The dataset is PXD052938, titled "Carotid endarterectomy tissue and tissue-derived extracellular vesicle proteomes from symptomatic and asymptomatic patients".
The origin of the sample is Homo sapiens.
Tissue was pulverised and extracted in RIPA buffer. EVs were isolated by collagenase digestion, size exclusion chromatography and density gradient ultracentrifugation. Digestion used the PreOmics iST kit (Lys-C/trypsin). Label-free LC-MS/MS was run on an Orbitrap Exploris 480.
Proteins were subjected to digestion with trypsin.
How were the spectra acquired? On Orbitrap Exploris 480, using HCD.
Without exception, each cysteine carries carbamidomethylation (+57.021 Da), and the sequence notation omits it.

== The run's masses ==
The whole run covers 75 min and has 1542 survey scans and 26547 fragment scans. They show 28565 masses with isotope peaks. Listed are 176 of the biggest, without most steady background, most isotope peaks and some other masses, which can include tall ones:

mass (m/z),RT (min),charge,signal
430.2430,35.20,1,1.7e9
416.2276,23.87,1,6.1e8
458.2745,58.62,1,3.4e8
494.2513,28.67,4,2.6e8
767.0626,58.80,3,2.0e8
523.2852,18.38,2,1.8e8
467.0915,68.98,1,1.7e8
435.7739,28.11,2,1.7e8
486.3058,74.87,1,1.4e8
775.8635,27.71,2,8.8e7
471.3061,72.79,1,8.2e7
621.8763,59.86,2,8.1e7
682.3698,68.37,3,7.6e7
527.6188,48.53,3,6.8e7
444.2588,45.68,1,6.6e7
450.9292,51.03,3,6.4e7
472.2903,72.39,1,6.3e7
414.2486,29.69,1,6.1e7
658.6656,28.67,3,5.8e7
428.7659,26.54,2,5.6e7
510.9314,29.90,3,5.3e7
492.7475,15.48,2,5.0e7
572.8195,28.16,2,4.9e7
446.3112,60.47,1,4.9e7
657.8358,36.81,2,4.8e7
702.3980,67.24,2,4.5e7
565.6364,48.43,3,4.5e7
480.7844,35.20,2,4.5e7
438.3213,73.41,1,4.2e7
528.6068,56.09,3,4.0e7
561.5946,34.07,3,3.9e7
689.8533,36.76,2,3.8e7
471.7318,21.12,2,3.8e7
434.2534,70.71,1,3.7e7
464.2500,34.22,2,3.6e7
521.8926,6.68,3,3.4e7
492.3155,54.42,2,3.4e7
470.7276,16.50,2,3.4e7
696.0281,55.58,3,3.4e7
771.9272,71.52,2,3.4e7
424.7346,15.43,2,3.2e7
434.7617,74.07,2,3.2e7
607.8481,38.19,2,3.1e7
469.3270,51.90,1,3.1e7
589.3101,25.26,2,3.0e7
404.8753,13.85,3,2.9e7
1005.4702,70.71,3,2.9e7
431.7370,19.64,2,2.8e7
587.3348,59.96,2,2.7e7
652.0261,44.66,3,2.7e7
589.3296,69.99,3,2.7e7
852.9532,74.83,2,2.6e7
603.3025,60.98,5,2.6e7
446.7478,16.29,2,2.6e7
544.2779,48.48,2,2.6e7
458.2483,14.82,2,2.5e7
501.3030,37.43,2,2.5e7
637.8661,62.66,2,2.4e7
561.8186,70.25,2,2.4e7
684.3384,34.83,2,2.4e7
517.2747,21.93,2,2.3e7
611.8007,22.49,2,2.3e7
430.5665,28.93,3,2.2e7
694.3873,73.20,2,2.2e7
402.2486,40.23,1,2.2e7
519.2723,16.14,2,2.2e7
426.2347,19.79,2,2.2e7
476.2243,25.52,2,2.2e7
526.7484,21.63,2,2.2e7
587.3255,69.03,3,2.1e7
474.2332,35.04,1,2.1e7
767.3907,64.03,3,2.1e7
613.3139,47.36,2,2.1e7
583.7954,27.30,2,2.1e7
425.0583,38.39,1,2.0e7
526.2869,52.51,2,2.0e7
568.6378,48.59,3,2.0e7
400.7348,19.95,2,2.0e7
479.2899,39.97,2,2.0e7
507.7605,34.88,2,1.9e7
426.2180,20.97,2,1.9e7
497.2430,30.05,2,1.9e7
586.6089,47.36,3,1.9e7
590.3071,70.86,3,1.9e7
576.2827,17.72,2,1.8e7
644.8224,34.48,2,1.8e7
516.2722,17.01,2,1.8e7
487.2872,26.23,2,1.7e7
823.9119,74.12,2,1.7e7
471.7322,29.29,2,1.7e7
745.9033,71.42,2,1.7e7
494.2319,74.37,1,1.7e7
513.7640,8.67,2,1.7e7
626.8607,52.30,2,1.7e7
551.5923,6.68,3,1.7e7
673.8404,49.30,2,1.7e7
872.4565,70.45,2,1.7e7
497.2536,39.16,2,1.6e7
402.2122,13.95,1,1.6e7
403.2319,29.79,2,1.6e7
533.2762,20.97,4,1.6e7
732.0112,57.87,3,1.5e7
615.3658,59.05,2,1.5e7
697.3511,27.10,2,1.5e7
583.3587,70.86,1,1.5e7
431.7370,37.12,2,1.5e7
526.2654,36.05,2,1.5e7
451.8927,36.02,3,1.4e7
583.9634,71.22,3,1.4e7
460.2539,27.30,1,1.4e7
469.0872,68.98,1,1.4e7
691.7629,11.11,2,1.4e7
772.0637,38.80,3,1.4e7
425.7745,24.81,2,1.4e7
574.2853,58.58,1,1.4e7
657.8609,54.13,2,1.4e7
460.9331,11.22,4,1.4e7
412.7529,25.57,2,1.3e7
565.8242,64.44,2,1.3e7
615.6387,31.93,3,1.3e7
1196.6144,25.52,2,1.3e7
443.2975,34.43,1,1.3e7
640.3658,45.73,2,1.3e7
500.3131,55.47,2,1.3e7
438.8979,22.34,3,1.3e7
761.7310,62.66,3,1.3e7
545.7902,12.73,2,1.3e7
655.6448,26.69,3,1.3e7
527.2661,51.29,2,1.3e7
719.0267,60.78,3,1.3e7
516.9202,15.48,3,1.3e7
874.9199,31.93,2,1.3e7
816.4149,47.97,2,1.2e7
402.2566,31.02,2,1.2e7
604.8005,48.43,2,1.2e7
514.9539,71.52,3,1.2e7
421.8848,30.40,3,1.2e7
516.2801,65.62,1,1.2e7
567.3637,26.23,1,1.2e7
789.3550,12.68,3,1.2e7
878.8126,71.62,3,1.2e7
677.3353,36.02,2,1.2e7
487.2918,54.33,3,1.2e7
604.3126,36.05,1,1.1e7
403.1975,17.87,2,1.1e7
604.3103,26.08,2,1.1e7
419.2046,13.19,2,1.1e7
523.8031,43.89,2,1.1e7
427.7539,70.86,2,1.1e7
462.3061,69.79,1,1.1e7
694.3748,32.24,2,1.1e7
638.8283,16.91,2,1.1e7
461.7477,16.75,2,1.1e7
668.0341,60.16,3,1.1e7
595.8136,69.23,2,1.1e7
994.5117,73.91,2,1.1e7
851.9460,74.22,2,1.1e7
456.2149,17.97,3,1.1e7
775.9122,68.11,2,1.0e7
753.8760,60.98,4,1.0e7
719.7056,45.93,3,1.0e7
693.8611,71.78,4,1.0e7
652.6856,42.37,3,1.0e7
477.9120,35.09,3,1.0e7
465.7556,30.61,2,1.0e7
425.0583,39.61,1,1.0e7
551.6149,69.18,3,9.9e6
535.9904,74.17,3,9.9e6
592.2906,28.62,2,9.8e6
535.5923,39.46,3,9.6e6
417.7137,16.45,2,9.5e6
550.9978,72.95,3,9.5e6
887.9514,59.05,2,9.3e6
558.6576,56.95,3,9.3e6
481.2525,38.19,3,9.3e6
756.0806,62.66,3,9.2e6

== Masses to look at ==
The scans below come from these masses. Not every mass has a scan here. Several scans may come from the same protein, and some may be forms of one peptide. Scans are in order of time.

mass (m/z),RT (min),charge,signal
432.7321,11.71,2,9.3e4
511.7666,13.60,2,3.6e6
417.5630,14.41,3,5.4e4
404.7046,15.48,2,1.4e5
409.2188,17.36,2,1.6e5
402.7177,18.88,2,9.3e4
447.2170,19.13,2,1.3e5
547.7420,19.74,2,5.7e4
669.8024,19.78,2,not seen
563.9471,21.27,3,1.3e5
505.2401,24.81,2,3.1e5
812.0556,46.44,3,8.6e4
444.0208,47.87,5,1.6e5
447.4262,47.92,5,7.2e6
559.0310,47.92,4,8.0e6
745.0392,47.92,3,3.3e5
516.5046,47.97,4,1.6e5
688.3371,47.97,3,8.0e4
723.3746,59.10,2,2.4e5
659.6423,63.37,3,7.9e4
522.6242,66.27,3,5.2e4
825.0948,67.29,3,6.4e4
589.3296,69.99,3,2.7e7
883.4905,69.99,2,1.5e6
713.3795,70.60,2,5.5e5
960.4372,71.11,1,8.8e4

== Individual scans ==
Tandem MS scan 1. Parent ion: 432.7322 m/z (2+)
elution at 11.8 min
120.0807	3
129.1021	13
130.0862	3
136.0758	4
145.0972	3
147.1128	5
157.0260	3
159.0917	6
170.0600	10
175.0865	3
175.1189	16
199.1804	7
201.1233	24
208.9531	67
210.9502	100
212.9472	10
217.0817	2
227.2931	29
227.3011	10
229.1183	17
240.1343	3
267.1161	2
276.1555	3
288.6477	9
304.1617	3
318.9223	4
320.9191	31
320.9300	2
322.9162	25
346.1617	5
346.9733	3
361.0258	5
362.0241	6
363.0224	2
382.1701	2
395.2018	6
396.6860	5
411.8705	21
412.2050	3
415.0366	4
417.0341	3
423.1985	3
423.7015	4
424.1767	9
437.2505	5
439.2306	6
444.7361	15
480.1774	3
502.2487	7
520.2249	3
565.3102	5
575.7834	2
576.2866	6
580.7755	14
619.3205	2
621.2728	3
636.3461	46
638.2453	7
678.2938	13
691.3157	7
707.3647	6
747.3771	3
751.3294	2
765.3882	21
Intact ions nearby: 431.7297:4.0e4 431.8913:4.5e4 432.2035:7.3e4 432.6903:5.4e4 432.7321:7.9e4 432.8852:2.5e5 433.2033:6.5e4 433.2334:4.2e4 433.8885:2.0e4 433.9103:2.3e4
Sequence: VEAQYVR
Estimated confidence: 0.98
Fragment assignments: 636.3461 (y5), 201.1233 (a2), 765.3882 (y6), 229.1183 (b2), 175.1189 (y1), 437.2505 (y3), 565.3102 (y4), 136.0758 (Y immonium), 747.3771 (y6-H2O), 619.3205 (y5-NH3)

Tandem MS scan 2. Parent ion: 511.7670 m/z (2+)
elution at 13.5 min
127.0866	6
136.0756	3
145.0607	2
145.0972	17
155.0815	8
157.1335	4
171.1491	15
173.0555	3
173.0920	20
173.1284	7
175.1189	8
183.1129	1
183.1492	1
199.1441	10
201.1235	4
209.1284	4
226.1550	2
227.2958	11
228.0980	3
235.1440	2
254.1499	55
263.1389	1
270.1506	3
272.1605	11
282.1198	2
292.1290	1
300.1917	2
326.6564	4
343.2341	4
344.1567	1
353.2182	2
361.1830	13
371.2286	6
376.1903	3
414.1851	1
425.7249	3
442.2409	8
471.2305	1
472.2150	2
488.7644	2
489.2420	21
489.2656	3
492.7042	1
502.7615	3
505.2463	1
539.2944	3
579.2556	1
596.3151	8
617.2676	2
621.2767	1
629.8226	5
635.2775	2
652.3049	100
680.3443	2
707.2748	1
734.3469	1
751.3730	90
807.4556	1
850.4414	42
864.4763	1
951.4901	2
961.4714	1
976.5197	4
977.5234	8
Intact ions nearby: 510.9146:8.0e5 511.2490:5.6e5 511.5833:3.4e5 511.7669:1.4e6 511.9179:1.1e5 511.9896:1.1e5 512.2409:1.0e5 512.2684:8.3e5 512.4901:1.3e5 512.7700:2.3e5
Sequence: ATVVYQGER
Estimated confidence: 0.99
Fragment assignments: 652.3049 (y5), 751.3730 (y6), 254.1499 (b3-H2O), 850.4414 (y7), 489.2420 (y4), 173.0920 (b2), 145.0972 (a2), 171.1491 (internal VV-CO), 361.1830 (y3), 272.1605 (b3), 199.1441 (internal VV), 175.1189 (y1), 155.0815 (b2-H2O), 173.1284 (internal TV-CO), 371.2286 (b4), 343.2341 (a4), 201.1235 (internal TV), 326.6564 (y5^2), 425.7249 (y7^2), 502.7615 (parent-H2O^2), 136.0756 (Y immonium), 376.1903 (y6^2), 635.2775 (y5-NH3), 472.2150 (y4-NH3), 951.4901 (y8), 353.2182 (b4-H2O), 300.1917 (internal TVV), 235.1440 (internal VY-CO), 263.1389 (internal VY), 292.1290 (internal YQ), 183.1129 (internal TV-H2O), 734.3469 (y6-NH3), 344.1567 (y3-NH3), 471.2305 (y4-H2O)

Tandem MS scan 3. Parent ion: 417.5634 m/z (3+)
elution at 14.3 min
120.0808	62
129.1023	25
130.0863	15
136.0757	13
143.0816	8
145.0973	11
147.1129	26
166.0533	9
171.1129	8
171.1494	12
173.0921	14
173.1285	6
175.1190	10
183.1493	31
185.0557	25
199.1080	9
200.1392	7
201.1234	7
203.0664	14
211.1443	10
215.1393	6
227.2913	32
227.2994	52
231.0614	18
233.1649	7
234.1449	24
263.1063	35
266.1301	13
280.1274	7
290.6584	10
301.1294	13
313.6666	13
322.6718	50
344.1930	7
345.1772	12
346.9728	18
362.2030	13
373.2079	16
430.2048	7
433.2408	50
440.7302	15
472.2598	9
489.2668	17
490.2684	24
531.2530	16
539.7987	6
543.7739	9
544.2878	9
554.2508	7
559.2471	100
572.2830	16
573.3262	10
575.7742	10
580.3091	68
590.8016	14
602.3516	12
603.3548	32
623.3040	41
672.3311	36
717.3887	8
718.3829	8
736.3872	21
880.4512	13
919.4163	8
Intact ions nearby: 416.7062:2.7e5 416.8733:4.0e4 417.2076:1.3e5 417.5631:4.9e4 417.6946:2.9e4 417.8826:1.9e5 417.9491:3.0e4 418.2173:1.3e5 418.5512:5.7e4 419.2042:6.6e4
Compared with scan 2, the neutral mass is about 228.15 Da heavier. Shared peaks include scan 2's b2. Moved by the same mass, divided by the ion's charge: that scan's y4 to 717.3887 (y6 here), y5 to 880.4512 (y7 here), y5^2 to 440.7302 (y7^2 here), y6^2 to 490.2684 (y8^2 here), y7^2 to 539.7987 (y9^2 here).
Sequence: ATVVYQ[Deamidated]GERVK
Estimated confidence: 0.60
Fragment assignments: 147.1129 (y1), 129.1023 (y1-H2O), 490.2684 (y8^2), 130.0863 (y1-NH3), 440.7302 (y7^2), 173.0921 (b2), 880.4512 (y7), 136.0757 (Y immonium), 145.0973 (a2), 717.3887 (y6), 539.7987 (y9^2)

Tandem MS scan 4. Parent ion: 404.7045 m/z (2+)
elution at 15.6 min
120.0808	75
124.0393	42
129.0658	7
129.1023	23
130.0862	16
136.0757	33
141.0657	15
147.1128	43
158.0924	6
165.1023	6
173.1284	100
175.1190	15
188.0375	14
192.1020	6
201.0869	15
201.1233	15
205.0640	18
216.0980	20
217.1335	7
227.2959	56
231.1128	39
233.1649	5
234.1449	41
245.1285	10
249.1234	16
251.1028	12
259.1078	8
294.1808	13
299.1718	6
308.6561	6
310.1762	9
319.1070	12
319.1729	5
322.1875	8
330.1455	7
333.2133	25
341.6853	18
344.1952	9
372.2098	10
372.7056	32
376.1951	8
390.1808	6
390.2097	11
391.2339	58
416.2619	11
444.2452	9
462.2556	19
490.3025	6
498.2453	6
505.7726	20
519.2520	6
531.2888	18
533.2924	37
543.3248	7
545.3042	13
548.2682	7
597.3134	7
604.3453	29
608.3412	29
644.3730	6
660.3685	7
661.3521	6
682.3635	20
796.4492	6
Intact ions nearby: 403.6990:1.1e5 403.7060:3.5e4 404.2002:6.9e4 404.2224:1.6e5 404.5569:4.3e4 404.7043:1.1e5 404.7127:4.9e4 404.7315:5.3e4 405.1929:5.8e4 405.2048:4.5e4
Sequence: GM[Oxidation]NVPFK
Estimated confidence: 0.99
Fragment assignments: 120.0808 (F immonium), 391.2339 (y3), 147.1128 (y1), 372.7056 (parent-CH4SO^2), 604.3453 (y5), 129.1023 (y1-H2O), 205.0640 (b2), 130.0862 (y1-NH3), 141.0657 (b2-CH4SO), 294.1808 (y2), 319.1070 (b3), 344.1952 (y6-CH4SO^2), 376.1951 (y6^2), 490.3025 (y4)

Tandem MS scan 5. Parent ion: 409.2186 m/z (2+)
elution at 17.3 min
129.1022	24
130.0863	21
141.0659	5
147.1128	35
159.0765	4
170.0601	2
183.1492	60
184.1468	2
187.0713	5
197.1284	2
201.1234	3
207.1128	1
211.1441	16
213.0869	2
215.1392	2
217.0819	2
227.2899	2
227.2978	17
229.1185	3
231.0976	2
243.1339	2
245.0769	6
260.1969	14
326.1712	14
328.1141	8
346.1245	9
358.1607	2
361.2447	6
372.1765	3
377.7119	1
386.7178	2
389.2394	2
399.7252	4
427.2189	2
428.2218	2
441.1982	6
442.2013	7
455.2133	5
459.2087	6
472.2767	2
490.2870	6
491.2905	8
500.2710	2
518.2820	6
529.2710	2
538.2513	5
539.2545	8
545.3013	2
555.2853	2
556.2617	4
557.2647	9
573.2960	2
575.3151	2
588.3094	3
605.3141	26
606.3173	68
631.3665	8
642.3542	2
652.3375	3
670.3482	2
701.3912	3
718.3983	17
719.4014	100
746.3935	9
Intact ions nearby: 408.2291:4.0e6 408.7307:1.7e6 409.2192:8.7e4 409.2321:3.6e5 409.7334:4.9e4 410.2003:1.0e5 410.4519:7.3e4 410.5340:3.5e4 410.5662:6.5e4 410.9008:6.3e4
Sequence: ADIEEIK
Estimated confidence: 0.99
Fragment assignments: 147.1128 (y1), 129.1022 (y1-H2O), 130.0863 (y1-NH3), 260.1969 (y2), 746.3935 (y6), 631.3665 (y5), 518.2820 (y4), 187.0713 (b2), 159.0765 (a2), 500.2710 (y4-H2O), 389.2394 (y3)

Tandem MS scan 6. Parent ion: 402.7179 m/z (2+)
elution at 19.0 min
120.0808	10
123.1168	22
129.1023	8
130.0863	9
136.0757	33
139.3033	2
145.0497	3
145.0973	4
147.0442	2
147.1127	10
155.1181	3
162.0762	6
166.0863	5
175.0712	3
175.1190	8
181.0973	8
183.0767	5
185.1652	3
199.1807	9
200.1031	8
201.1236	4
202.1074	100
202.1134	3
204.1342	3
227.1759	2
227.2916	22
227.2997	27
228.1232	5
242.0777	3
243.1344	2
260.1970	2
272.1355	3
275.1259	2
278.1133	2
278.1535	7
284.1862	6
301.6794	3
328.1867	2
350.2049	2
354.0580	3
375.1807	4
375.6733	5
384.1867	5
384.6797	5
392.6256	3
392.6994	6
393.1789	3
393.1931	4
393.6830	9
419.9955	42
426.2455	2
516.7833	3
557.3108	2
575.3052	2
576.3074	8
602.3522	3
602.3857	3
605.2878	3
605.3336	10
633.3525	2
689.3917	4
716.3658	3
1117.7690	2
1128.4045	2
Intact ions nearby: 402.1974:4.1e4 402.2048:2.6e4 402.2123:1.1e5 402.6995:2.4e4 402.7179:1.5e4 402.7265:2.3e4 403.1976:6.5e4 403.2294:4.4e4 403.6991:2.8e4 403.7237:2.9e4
Sequence: DLVQAMK
Estimated confidence: 0.75
Fragment assignments: 147.1127 (y1), 130.0863 (y1-NH3), 129.1023 (y1-H2O), 278.1535 (y2), 201.1236 (a2), 328.1867 (b3)

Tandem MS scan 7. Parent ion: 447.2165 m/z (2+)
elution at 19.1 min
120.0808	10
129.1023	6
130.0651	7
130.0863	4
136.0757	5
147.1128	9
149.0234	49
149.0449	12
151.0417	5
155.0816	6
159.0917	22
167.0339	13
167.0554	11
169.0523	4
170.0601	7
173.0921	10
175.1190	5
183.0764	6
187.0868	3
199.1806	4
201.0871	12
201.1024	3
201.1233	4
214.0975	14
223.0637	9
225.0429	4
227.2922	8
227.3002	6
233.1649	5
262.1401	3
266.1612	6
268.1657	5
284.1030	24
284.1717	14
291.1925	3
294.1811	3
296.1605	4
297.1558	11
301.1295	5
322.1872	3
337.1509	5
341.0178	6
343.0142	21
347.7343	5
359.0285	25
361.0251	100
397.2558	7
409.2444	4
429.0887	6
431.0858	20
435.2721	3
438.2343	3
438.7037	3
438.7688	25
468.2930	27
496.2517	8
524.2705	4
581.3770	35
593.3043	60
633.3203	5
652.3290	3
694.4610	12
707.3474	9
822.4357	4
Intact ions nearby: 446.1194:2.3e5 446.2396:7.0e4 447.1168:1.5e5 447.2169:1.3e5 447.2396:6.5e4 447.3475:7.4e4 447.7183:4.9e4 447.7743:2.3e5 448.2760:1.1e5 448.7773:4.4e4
Sequence: WNPSYAR
Estimated confidence: 0.95
Fragment assignments: 593.3043 (y5), 284.1030 (b2-NH3), 159.0917 (W immonium), 297.1558 (y5^2), 707.3474 (y6), 496.2517 (y4), 301.1295 (b2), 136.0757 (Y immonium), 175.1190 (y1), 438.7037 (parent-NH3^2)

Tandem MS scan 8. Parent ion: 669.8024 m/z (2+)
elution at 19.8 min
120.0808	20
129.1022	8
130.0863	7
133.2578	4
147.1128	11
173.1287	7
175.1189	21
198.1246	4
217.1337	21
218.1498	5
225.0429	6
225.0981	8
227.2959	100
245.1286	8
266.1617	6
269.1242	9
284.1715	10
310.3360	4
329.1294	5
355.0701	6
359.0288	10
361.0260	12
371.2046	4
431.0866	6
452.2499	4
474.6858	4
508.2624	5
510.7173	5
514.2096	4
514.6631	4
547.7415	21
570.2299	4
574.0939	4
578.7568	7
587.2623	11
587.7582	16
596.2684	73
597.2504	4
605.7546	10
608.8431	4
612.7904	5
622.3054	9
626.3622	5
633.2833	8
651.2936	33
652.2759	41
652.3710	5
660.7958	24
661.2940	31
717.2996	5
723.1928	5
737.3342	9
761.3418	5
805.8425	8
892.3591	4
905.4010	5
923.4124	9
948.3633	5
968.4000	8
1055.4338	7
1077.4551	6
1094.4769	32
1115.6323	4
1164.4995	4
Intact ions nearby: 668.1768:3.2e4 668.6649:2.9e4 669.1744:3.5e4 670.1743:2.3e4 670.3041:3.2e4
Sequence: FPGNWDNHSHK
Estimated confidence: 0.99
Fragment assignments: 596.2684 (y10^2), 1094.4769 (y9), 661.2940 (parent-NH3^2), 660.7958 (parent-H2O^2), 547.7415 (y9^2), 217.1337 (a2), 120.0808 (F immonium), 587.7582 (y10-NH3^2), 147.1128 (y1), 587.2623 (y10-H2O^2), 284.1715 (y2), 923.4124 (y7), 737.3342 (y6), 622.3054 (y5), 269.1242 (internal PGN), 245.1286 (b2), 129.1022 (y1-H2O), 225.0981 (internal HS), 968.4000 (b8), 1055.4338 (b9), 130.0863 (y1-NH3), 266.1617 (y2-H2O), 1077.4551 (y9-NH3), 510.7173 (y8-NH3^2), 717.2996 (b6), 905.4010 (y7-H2O), 508.2624 (y4), 371.2046 (y3), 570.2299 (internal PGNWD)

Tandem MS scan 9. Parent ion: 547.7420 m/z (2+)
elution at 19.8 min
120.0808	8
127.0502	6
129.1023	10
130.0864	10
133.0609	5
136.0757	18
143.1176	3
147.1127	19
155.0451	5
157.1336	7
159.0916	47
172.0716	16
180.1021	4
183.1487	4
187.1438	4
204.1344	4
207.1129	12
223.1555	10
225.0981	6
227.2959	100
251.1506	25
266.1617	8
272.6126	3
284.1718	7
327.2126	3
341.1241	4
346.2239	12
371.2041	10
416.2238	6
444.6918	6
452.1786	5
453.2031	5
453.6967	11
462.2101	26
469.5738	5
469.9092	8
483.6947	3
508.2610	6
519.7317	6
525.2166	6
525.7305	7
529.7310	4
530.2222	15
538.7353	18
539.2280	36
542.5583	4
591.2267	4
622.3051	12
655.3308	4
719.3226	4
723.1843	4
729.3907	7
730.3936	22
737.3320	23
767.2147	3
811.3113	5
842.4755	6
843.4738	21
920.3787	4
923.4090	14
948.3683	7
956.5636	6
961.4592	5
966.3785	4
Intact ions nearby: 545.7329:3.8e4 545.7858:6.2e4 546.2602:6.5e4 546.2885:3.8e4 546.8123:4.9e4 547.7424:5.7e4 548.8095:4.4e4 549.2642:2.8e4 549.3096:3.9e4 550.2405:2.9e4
Against scan 8, the neutral mass is about 244.12 Da lighter. Shared peaks include that scan's y1, y2, y3, y4, y5, y6 and y7. Moved by the same mass: that scan's b9 to 811.3113 (b7 here).
Sequence: GNWDNHSHK
Estimated confidence: 0.99
Fragment assignments: 159.0916 (W immonium), 539.2280 (parent-NH3^2), 462.2101 (y7^2), 737.3320 (y6), 147.1127 (y1), 538.7353 (parent-H2O^2), 172.0716 (b2), 923.4090 (y7), 622.3051 (y5), 453.6967 (y7-NH3^2), 371.2041 (y3), 130.0864 (y1-NH3), 129.1023 (y1-H2O), 266.1617 (y2-H2O), 284.1718 (y2), 948.3683 (b8), 508.2610 (y4), 225.0981 (internal HS), 155.0451 (b2-NH3), 811.3113 (b7), 453.2031 (y7-H2O^2), 719.3226 (y6-H2O), 341.1241 (b3-NH3), 920.3787 (a8)

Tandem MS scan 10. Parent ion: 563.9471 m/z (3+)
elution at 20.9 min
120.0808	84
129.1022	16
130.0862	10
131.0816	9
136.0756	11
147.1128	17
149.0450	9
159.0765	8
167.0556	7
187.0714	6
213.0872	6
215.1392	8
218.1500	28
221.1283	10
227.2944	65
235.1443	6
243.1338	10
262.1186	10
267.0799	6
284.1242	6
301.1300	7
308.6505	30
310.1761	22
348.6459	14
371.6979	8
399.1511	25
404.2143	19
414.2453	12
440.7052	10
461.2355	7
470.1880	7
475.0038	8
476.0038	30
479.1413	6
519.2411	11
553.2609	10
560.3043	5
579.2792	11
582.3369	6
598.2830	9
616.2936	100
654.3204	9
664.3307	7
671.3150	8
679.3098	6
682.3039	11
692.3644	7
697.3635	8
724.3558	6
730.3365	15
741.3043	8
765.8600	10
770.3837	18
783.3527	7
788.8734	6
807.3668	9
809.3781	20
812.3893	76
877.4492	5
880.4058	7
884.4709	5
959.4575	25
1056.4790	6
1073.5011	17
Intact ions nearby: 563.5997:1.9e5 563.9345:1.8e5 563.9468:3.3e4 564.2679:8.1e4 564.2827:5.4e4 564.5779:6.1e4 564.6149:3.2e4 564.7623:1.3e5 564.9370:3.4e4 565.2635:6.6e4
Sequence: LEYHQVIQQM[Oxidation]EQK
Estimated confidence: 0.90
Fragment assignments: 404.2143 (y3), 770.3837 (b6), 147.1128 (y1), 129.1022 (y1-H2O), 136.0756 (Y immonium), 130.0862 (y1-NH3), 243.1338 (b2), 807.3668 (y6), 215.1392 (a2), 671.3150 (b5), 679.3098 (y5), 788.8734 (y12^2), 724.3558 (y11^2)

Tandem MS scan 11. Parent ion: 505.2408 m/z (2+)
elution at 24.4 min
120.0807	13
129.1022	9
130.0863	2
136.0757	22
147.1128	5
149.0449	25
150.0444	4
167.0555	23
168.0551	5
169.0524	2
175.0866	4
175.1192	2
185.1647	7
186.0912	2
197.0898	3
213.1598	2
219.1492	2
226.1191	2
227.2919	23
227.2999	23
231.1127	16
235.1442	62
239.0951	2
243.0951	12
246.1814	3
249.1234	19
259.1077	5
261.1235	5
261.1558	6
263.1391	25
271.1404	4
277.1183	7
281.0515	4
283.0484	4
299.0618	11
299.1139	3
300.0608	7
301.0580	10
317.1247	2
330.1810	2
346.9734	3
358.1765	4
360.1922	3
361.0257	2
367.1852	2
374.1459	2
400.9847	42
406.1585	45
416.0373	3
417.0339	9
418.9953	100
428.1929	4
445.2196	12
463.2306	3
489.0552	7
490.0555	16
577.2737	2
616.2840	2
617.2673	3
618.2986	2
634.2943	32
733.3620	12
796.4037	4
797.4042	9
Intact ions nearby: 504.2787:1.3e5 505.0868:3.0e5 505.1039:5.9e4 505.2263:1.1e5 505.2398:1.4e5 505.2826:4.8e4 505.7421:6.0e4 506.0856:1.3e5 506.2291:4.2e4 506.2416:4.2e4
Sequence: EFVGNW[Oxidation]NK
Estimated confidence: 0.75
Fragment assignments: 634.2943 (y5), 249.1234 (a2), 120.0807 (F immonium), 445.2196 (y3-H2O), 733.3620 (y6), 129.1022 (y1-H2O), 277.1183 (b2), 261.1558 (y2), 147.1128 (y1), 259.1077 (b2-H2O), 358.1765 (b3-H2O), 617.2673 (y5-NH3), 463.2306 (y3), 130.0863 (y1-NH3), 577.2737 (y4), 367.1852 (y6^2)

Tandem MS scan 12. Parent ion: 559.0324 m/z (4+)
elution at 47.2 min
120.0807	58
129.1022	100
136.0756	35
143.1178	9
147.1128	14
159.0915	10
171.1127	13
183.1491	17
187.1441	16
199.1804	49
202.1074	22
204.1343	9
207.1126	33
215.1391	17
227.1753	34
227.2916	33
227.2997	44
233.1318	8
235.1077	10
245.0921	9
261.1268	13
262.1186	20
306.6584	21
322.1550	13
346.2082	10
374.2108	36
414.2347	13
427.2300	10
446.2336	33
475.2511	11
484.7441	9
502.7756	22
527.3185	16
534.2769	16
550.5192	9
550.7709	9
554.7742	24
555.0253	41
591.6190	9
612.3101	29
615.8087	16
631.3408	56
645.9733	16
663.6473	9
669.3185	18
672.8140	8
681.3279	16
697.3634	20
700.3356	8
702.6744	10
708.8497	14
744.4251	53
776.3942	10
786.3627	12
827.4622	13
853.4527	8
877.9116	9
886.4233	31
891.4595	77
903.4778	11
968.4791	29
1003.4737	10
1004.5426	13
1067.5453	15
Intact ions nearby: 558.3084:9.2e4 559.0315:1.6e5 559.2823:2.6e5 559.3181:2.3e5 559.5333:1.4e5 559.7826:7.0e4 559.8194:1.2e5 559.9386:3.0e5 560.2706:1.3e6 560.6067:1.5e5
Sequence: KVAYSLNGHEFDFIHDVNK
Estimated confidence: 0.80
Fragment assignments: 129.1022 (y1-H2O), 120.0807 (F immonium), 555.0253 (parent-NH3^4 M+1), 136.0756 (Y immonium), 886.4233 (y15^2), 612.3101 (y5), 554.7742 (parent-NH3^4), 306.6584 (y5^2), 669.3185 (y17^3), 681.3279 (b12^2), 147.1128 (y1), 786.3627 (y13^2), 475.2511 (y4), 1003.4737 (y17^2), 877.9116 (y15-NH3^2), 672.8140 (b12-NH3^2)

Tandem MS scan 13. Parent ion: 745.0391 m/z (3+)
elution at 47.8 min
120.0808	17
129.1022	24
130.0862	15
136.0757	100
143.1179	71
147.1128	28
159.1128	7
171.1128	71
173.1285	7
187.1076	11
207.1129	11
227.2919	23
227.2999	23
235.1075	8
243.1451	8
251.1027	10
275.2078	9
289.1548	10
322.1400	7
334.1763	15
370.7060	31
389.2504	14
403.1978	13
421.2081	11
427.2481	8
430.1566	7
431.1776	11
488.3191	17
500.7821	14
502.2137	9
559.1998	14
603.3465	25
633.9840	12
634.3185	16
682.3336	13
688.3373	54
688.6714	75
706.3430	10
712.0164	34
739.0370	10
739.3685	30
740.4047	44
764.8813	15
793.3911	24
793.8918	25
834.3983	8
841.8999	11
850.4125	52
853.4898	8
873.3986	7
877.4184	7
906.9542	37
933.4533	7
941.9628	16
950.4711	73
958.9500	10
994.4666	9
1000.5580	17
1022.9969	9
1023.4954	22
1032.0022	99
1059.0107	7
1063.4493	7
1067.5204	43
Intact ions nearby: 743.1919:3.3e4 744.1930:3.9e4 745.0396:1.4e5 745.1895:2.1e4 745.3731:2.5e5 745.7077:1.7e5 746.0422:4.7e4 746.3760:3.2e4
Sequence: VAYSLNGHEFDFIHDVNKK
Estimated confidence: 0.99
Fragment assignments: 136.0757 (Y immonium), 1032.0022 (y17^2), 688.6714 (y17^3 M+1), 950.4711 (y16^2), 143.1179 (a2), 171.1128 (b2), 688.3373 (y17^3), 850.4125 (y14^2), 740.4047 (y6), 1067.5204 (y18^2), 906.9542 (y15^2), 712.0164 (y18^3), 370.7060 (y6^2), 739.3685 (parent-NH3^3), 147.1128 (y1), 793.8918 (y13^2 M+1), 603.3465 (y5), 129.1022 (y1-H2O), 793.3911 (y13^2), 1023.4954 (y17-NH3^2), 120.0808 (F immonium), 1000.5580 (y8), 488.3191 (y4), 941.9628 (y16-NH3^2), 634.3185 (y16^3 M+1), 764.8813 (y12^2), 334.1763 (b3), 130.0862 (y1-NH3), 389.2504 (y3), 500.7821 (y8^2), 403.1978 (b4-H2O), 633.9840 (y16^3), 421.2081 (b4), 207.1129 (internal AY-CO), 841.8999 (y14-NH3^2), 251.1027 (internal YS), 739.0370 (parent-H2O^3), 1022.9969 (y17-H2O^2), 275.2078 (y2), 243.1451 (internal NK), 235.1075 (internal AY), 427.2481 (y7^2), 853.4898 (y7), 873.3986 (b15^2), 322.1400 (internal AYS), 1059.0107 (y18-NH3^2)

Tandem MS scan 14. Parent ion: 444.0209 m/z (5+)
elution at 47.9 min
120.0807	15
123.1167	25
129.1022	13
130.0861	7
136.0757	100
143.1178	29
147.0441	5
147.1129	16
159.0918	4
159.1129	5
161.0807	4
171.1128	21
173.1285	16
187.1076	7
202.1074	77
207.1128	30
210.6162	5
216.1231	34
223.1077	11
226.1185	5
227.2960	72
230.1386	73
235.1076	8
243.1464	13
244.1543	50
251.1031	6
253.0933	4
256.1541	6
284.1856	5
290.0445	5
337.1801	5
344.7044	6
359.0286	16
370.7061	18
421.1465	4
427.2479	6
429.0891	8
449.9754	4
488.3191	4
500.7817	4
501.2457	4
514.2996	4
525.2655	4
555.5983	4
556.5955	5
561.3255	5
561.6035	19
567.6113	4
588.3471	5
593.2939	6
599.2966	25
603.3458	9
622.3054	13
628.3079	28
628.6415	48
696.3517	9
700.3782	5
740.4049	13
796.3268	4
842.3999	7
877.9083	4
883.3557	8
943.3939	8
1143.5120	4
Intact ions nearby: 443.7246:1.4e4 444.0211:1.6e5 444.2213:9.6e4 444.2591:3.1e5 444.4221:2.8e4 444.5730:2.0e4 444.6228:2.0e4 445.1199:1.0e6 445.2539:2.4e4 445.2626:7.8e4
Against scan 13, this peptide measures about 17.03 Da lighter. Shared peaks include scan 13's b2, y1, y4, y5, y6, y6^2, y7^2 and y8^2. Moved by the same mass, divided by the ion's charge: scan 13's y16^3 to 628.3079.
Sequence: VAYSLN[Ammonia-loss]GHEFDFIHDVNKK
Estimated confidence: 0.65
Fragment assignments: 136.0757 (Y immonium), 628.6415 (y16^3 M+1), 143.1178 (a2), 628.3079 (y16^3), 599.2966 (y15^3), 171.1128 (b2), 561.6035 (y14^3), 370.7061 (y6^2), 147.1129 (y1), 120.0807 (F immonium), 129.1022 (y1-H2O), 740.4049 (y6), 603.3458 (y5), 696.3517 (y11^2), 130.0861 (y1-NH3), 427.2479 (y7^2), 500.7817 (y8^2), 488.3191 (y4), 421.1465 (internal N[Ammonia-loss]GHE)

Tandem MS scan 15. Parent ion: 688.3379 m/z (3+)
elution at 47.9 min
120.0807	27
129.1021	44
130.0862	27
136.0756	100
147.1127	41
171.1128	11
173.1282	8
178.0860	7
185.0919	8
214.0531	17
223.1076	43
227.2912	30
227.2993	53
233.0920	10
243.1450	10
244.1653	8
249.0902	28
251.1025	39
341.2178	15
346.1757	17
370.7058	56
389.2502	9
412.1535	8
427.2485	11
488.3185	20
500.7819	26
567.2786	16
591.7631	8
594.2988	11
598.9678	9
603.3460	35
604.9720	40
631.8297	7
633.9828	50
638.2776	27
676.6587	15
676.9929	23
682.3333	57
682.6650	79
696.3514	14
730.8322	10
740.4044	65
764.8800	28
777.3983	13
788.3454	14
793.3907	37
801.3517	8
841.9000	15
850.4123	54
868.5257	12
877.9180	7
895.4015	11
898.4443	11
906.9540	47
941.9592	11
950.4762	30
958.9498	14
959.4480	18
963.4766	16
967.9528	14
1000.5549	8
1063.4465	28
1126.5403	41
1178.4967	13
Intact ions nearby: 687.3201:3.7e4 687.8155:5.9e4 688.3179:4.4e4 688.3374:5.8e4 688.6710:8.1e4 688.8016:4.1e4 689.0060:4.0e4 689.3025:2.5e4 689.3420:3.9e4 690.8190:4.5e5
Relative to scan 13, this peptide measures about 170.10 Da lighter. Recurring here: scan 13's y8, y8^2, y12^2, y13^2, y14^2, y15^2, y16^2 and y16^3. Shifted by that mass, divided by the ion's charge: that scan's b4 to 251.1025 (b2 here), b15^2 to 788.3454 (b13^2 here).
Sequence: YSLNGHEFDFIHDVNKK
Estimated confidence: 0.99
Fragment assignments: 136.0756 (Y immonium), 682.6650 (parent-NH3^3), 740.4044 (y6), 682.3333 (parent-H2O^3), 370.7058 (y6^2), 850.4123 (y14^2), 633.9828 (y16^3), 906.9540 (y15^2), 129.1021 (y1-H2O), 223.1076 (a2), 147.1127 (y1), 604.9720 (y15^3), 251.1025 (b2), 793.3907 (y13^2), 603.3460 (y5), 950.4762 (y16^2), 1063.4465 (b9), 764.8800 (y12^2), 120.0807 (F immonium), 130.0862 (y1-NH3), 500.7819 (y8^2), 488.3185 (y4), 959.4480 (b16^2 M+1), 346.1757 (b3-H2O), 567.2786 (y14^3), 841.9000 (y14-NH3^2), 958.9498 (b16^2), 788.3454 (b13^2), 696.3514 (y11^2), 941.9592 (y16-NH3^2), 427.2485 (y7^2), 898.4443 (y15-NH3^2), 233.0920 (b2-H2O), 243.1450 (internal NK), 730.8322 (b12^2), 389.2502 (y3), 801.3517 (b7), 1000.5549 (y8), 631.8297 (y10^2)

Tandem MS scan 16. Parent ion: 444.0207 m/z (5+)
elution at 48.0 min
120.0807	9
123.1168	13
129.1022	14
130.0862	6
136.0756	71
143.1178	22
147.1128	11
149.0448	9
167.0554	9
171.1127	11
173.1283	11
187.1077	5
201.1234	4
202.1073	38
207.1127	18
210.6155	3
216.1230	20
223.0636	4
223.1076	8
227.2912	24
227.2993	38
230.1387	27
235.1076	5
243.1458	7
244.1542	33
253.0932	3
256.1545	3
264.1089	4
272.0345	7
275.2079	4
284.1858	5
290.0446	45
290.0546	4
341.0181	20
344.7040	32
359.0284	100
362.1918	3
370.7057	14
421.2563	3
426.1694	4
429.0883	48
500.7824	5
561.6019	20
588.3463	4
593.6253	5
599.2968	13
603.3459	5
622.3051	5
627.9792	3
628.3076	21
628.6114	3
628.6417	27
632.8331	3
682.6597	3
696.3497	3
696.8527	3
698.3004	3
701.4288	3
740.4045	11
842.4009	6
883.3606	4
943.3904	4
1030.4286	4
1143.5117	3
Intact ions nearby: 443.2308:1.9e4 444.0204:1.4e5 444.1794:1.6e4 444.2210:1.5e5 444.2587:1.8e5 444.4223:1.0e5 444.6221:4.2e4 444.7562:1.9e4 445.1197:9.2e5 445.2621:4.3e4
Against scan 13, this peptide measures about 17.03 Da lighter. The peaks in common include that scan's b2, y1, y2, y5, y6, y6^2 and y8^2. Shifted by that mass, divided by the ion's charge: that scan's y16^3 to 628.3076, y17^3 to 682.6597.
Sequence: VAYSLN[Ammonia-loss]GHEFDFIHDVNKK
Estimated confidence: 0.65
Fragment assignments: 136.0756 (Y immonium), 628.6417 (y16^3 M+1), 143.1178 (a2), 628.3076 (y16^3), 561.6019 (y14^3), 370.7057 (y6^2), 129.1022 (y1-H2O), 599.2968 (y15^3), 147.1128 (y1), 171.1127 (b2), 740.4045 (y6), 120.0807 (F immonium), 130.0862 (y1-NH3), 500.7824 (y8^2), 603.3459 (y5), 275.2079 (y2), 696.8527 (y11^2 M+1), 696.3497 (y11^2), 362.1918 (y6-NH3^2), 682.6597 (y17^3)

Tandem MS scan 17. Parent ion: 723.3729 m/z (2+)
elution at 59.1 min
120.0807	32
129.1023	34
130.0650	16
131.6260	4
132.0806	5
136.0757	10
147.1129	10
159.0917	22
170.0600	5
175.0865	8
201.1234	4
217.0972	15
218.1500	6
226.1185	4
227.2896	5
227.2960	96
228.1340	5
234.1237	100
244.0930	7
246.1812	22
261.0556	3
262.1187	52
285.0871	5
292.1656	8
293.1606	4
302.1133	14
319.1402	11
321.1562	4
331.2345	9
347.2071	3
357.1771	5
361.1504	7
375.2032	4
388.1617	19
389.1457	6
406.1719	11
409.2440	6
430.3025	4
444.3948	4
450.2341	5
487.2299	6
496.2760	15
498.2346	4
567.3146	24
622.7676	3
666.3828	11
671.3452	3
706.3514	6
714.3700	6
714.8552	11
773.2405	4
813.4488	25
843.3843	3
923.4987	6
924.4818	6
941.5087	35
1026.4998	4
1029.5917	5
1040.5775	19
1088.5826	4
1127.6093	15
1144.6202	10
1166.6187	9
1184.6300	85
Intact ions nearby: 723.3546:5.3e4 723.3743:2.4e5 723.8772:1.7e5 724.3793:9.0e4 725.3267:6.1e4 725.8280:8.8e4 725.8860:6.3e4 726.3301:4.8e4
Sequence: NFGSVQFVASYKV
Estimated confidence: 0.99
Fragment assignments: 234.1237 (a2), 1184.6300 (y11), 262.1187 (b2), 941.5087 (y8), 120.0807 (F immonium), 813.4488 (y7), 567.3146 (y5), 246.1812 (y2), 388.1617 (b4-H2O), 1040.5775 (y9), 496.2760 (y4), 1127.6093 (y10), 302.1133 (b3-NH3), 666.3828 (y6), 406.1719 (b4), 714.8552 (parent-NH3^2), 319.1402 (b3), 136.0757 (Y immonium), 1166.6187 (y11-H2O), 292.1656 (internal YK), 487.2299 (b5-H2O), 924.4818 (y8-NH3), 409.2440 (y3), 389.1457 (b4-NH3), 714.3700 (parent-H2O^2), 923.4987 (y8-H2O), 228.1340 (internal VQ), 450.2341 (internal ASYK), 375.2032 (internal VQF)

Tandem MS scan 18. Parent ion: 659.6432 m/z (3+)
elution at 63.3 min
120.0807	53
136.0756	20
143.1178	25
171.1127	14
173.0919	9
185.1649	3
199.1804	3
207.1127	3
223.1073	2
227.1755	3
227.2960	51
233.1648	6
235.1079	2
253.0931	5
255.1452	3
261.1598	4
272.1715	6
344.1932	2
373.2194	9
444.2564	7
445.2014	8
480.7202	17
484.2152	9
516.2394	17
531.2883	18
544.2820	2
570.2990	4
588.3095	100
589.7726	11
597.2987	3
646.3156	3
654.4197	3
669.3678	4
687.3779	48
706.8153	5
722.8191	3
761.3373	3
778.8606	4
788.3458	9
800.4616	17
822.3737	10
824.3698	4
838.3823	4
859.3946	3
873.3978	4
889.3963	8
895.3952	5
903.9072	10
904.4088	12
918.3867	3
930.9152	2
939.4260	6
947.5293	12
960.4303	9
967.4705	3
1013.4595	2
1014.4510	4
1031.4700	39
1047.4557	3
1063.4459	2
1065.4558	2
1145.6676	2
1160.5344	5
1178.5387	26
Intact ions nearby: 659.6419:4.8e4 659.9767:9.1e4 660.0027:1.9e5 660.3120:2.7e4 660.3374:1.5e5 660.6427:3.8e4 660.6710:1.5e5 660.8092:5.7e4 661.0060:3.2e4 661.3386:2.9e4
Relative to scan 13, this peptide measures about 256.19 Da lighter. Shared peaks include that scan's b2 and b15^2. Shifted by that mass, divided by the ion's charge: that scan's y6 to 484.2152 (y4 here), y7 to 597.2987 (y5 here), y15^2 to 778.8606 (y13^2 here), y16^2 to 822.3737 (y14^2 here), y17^2 to 903.9072 (y15^2 here).
Sequence: VAYSLNGHEFDFIHDVN
Estimated confidence: 0.95
Fragment assignments: 120.0807 (F immonium), 143.1178 (a2), 136.0756 (Y immonium), 171.1127 (b2), 904.4088 (y15^2 M+1), 822.3737 (y14^2), 903.9072 (y15^2), 484.2152 (y4), 939.4260 (y16^2), 895.3952 (y15-NH3^2), 778.8606 (y13^2), 873.3978 (b15^2), 597.2987 (y5), 859.3946 (y7), 930.9152 (y16-NH3^2)

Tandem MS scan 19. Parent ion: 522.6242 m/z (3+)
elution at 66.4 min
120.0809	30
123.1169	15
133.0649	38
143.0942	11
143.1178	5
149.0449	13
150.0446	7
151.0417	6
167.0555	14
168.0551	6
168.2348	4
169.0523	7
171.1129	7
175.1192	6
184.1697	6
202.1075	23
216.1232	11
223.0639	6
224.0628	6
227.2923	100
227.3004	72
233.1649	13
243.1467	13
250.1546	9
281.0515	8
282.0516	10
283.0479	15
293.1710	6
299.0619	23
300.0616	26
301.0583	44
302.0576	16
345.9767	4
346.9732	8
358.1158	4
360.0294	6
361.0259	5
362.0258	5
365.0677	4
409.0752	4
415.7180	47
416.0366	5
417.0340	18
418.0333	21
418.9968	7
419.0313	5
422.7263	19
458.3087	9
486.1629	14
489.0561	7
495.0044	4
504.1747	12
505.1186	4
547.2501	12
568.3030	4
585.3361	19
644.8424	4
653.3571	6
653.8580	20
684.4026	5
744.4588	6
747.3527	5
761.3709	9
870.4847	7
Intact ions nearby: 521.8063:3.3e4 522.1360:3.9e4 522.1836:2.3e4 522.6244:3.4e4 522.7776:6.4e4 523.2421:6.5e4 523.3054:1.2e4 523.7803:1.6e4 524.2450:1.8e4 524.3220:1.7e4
Sequence: FLGLQHWVPELAR
Estimated confidence: 0.85
Fragment assignments: 120.0809 (F immonium), 585.3361 (y5), 233.1649 (a2), 243.1467 (b2-H2O), 870.4847 (y7), 175.1192 (y1), 653.3571 (y11^2), 293.1710 (y5^2), 684.4026 (y6), 568.3030 (y9^2), 644.8424 (y11-NH3^2)

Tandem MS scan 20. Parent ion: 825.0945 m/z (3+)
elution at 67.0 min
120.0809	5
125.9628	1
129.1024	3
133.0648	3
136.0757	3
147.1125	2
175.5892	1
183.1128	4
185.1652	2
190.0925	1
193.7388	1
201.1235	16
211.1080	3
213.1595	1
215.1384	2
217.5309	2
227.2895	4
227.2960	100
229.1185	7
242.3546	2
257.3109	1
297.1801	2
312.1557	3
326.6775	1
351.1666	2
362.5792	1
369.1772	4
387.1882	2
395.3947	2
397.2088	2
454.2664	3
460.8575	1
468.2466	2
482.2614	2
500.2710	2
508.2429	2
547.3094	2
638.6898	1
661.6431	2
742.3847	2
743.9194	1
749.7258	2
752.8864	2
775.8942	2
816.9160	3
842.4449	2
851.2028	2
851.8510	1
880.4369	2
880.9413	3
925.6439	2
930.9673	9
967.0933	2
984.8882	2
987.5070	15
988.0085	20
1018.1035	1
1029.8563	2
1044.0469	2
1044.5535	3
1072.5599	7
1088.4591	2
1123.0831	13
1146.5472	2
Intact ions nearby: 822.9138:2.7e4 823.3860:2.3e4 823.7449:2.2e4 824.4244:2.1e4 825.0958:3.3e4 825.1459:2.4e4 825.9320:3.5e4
Sequence: EVTGIITQGARN[Deamidated]FGSVQFVASYK
Estimated confidence: 0.65
Alternative assignments: EVTGIITQ[Deamidated]GARNFGSVQFVASYK 0.20
The doubt is over which residue is modified.
Fragment assignments for the leading candidate: 988.0085 (y18^2 M+1), 201.1235 (a2), 987.5070 (y18^2), 1123.0831 (y21^2), 930.9673 (y17^2), 1072.5599 (y20^2), 229.1185 (b2), 120.0809 (F immonium), 369.1772 (b4-H2O), 136.0757 (Y immonium), 1044.5535 (y19^2 M+1), 312.1557 (b3-H2O), 129.1024 (y1-H2O), 211.1080 (b2-H2O), 482.2614 (b5-H2O), 468.2466 (y4), 1044.0469 (y19^2), 842.4449 (y7), 500.2710 (b5), 387.1882 (b4), 397.2088 (y3), 147.1125 (y1)

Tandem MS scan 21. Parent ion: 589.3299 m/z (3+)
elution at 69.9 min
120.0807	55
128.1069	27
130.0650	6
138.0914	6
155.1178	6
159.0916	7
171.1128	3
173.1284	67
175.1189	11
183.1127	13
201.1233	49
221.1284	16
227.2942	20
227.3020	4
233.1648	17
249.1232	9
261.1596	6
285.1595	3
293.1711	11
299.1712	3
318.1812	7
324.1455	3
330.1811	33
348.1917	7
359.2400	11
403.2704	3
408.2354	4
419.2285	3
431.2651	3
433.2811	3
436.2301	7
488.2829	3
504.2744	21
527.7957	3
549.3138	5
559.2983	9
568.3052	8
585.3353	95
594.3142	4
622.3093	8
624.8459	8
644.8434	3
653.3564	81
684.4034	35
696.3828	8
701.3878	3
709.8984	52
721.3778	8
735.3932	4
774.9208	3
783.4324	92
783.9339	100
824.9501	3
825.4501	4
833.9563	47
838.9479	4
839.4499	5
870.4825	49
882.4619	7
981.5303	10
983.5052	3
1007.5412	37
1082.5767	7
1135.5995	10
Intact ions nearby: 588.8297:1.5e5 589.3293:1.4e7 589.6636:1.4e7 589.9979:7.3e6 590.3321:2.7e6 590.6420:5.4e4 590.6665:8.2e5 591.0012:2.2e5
Relative to scan 19, the neutral mass is about 200.12 Da heavier. Recurring here: scan 19's y1, y5, y5^2, y6, y7, y9^2 and y11^2.
Sequence: VTFLGLQHWVPELAR
Estimated confidence: 0.99
Fragment assignments: 783.9339 (y13^2 M+1), 585.3353 (y5), 783.4324 (y13^2), 653.3564 (y11^2), 173.1284 (a2), 120.0807 (F immonium), 709.8984 (y12^2), 201.1233 (b2), 870.4825 (y7), 833.9563 (y14^2), 1007.5412 (y8), 684.4034 (y6), 330.1811 (b3-H2O), 504.2744 (y8^2), 233.1648 (internal FL-CO), 221.1284 (internal TF-CO), 183.1127 (b2-H2O), 293.1711 (y5^2), 359.2400 (y3), 175.1189 (y1), 1135.5995 (y9), 249.1232 (internal TF), 559.2983 (y9-H2O^2), 624.8459 (y10^2), 568.3052 (y9^2), 1082.5767 (b9), 318.1812 (internal FLG), 159.0916 (W immonium), 348.1917 (b3), 436.2301 (internal GLQH), 261.1596 (internal FL), 825.4501 (y14-NH3^2), 299.1712 (internal GLQ), 774.9208 (y13-NH3^2), 171.1128 (internal LG), 644.8434 (y11-NH3^2), 488.2829 (y4), 701.3878 (y12-NH3^2), 324.1455 (internal HW), 419.2285 (internal TFLG), 824.9501 (y14-H2O^2), 431.2651 (internal FLGL)

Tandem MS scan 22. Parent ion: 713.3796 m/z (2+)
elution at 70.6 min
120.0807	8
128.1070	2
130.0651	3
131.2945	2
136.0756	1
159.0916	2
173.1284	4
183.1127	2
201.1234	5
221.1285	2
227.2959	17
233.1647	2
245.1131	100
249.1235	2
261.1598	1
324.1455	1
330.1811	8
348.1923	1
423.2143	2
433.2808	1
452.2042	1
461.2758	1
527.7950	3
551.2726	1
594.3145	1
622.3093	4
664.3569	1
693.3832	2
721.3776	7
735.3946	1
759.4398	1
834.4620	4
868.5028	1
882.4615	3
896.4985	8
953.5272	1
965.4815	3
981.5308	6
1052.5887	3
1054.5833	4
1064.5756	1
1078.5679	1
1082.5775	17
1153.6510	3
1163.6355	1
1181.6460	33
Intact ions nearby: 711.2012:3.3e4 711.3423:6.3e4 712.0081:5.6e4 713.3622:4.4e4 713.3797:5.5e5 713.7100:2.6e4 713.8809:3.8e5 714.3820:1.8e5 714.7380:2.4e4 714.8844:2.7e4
Compared with scan 21, the neutral mass is about 340.22 Da lighter. Shared peaks include scan 21's b2, b3 and b9. Shifted by that mass: that scan's y5 to 245.1131 (y2 here).
Sequence: VTFLGLQHWVPE
Estimated confidence: 0.99
Fragment assignments: 245.1131 (y2), 1181.6460 (b10), 1082.5775 (b9), 896.4985 (b8), 330.1811 (b3-H2O), 120.0807 (F immonium), 201.1234 (b2), 1054.5833 (a9), 173.1284 (a2), 1153.6510 (a10), 965.4815 (y8), 159.0916 (W immonium), 233.1647 (internal FL-CO), 183.1127 (b2-H2O), 249.1235 (internal TF), 221.1285 (internal TF-CO), 423.2143 (internal HWV), 348.1923 (b3), 433.2808 (a4), 868.5028 (a8), 551.2726 (internal QHWV), 324.1455 (internal HW), 1163.6355 (b10-H2O), 1078.5679 (y9), 1064.5756 (b9-H2O), 759.4398 (b7), 461.2758 (b4), 261.1598 (internal FL), 452.2042 (internal QHW)

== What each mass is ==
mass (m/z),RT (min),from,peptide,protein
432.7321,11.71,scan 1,VEAQYVR,MFGE8
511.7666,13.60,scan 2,ATVVYQGER,APOH
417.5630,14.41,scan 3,ATVVYQ[Deamidated]GERVK (uncertain),"APOH, if the peptide is right"
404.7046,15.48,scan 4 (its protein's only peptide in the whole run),GM[Oxidation]NVPFK,LAMTOR4 (rests on one peptide)
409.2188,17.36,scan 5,ADIEEIK,NUCB2
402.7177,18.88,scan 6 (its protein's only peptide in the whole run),DLVQAMK (uncertain),"RUFY4, if the peptide is right (rests on one peptide)"
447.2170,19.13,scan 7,WNPSYAR,MFGE8
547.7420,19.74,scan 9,GNWDNHSHK,MFGE8
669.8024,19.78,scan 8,FPGNWDNHSHK,MFGE8
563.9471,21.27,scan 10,LEYHQVIQQM[Oxidation]EQK,NUCB2
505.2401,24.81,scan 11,EFVGNW[Oxidation]NK (uncertain),"MFGE8, if the peptide is right"
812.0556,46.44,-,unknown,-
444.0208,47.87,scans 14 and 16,VAYSLN[Ammonia-loss]GHEFDFIHDVNKK (uncertain),"MFGE8, if the peptide is right"
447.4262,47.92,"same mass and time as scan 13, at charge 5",VAYSLNGHEFDFIHDVNKK,MFGE8
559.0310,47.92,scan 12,KVAYSLNGHEFDFIHDVNK (uncertain),"MFGE8, if the peptide is right"
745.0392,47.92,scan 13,VAYSLNGHEFDFIHDVNKK,MFGE8
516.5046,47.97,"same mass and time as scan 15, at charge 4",YSLNGHEFDFIHDVNKK,MFGE8
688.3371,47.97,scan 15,YSLNGHEFDFIHDVNKK,MFGE8
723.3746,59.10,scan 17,NFGSVQFVASYKV,MFGE8
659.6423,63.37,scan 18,VAYSLNGHEFDFIHDVN,MFGE8
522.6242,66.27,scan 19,FLGLQHWVPELAR,MFGE8
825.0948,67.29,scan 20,EVTGIITQGARN[Deamidated]FGSVQFVASYK (site uncertain),MFGE8
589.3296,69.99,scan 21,VTFLGLQHWVPELAR,MFGE8
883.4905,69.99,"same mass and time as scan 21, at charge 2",VTFLGLQHWVPELAR,MFGE8
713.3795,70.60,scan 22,VTFLGLQHWVPE,MFGE8
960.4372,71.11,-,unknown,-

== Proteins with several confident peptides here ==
- Scans 1, 7, 8, 9, 13, 15, 17, 18, 19, 20, 21 and 22: 12 peptides of Lactadherin (MFGE8, Q08431). These scans cover residues 93-107, 160-178, 200-206, 262-268, 298-321 and 344-354 of its 387 residues. Scans 11, 12, 14 and 16 may belong here too.
- Scans 5 and 10: 2 peptides of Nucleobindin-2 (NUCB2, P80303). These scans cover residues 78-84 and 387-399 of its 420 residues.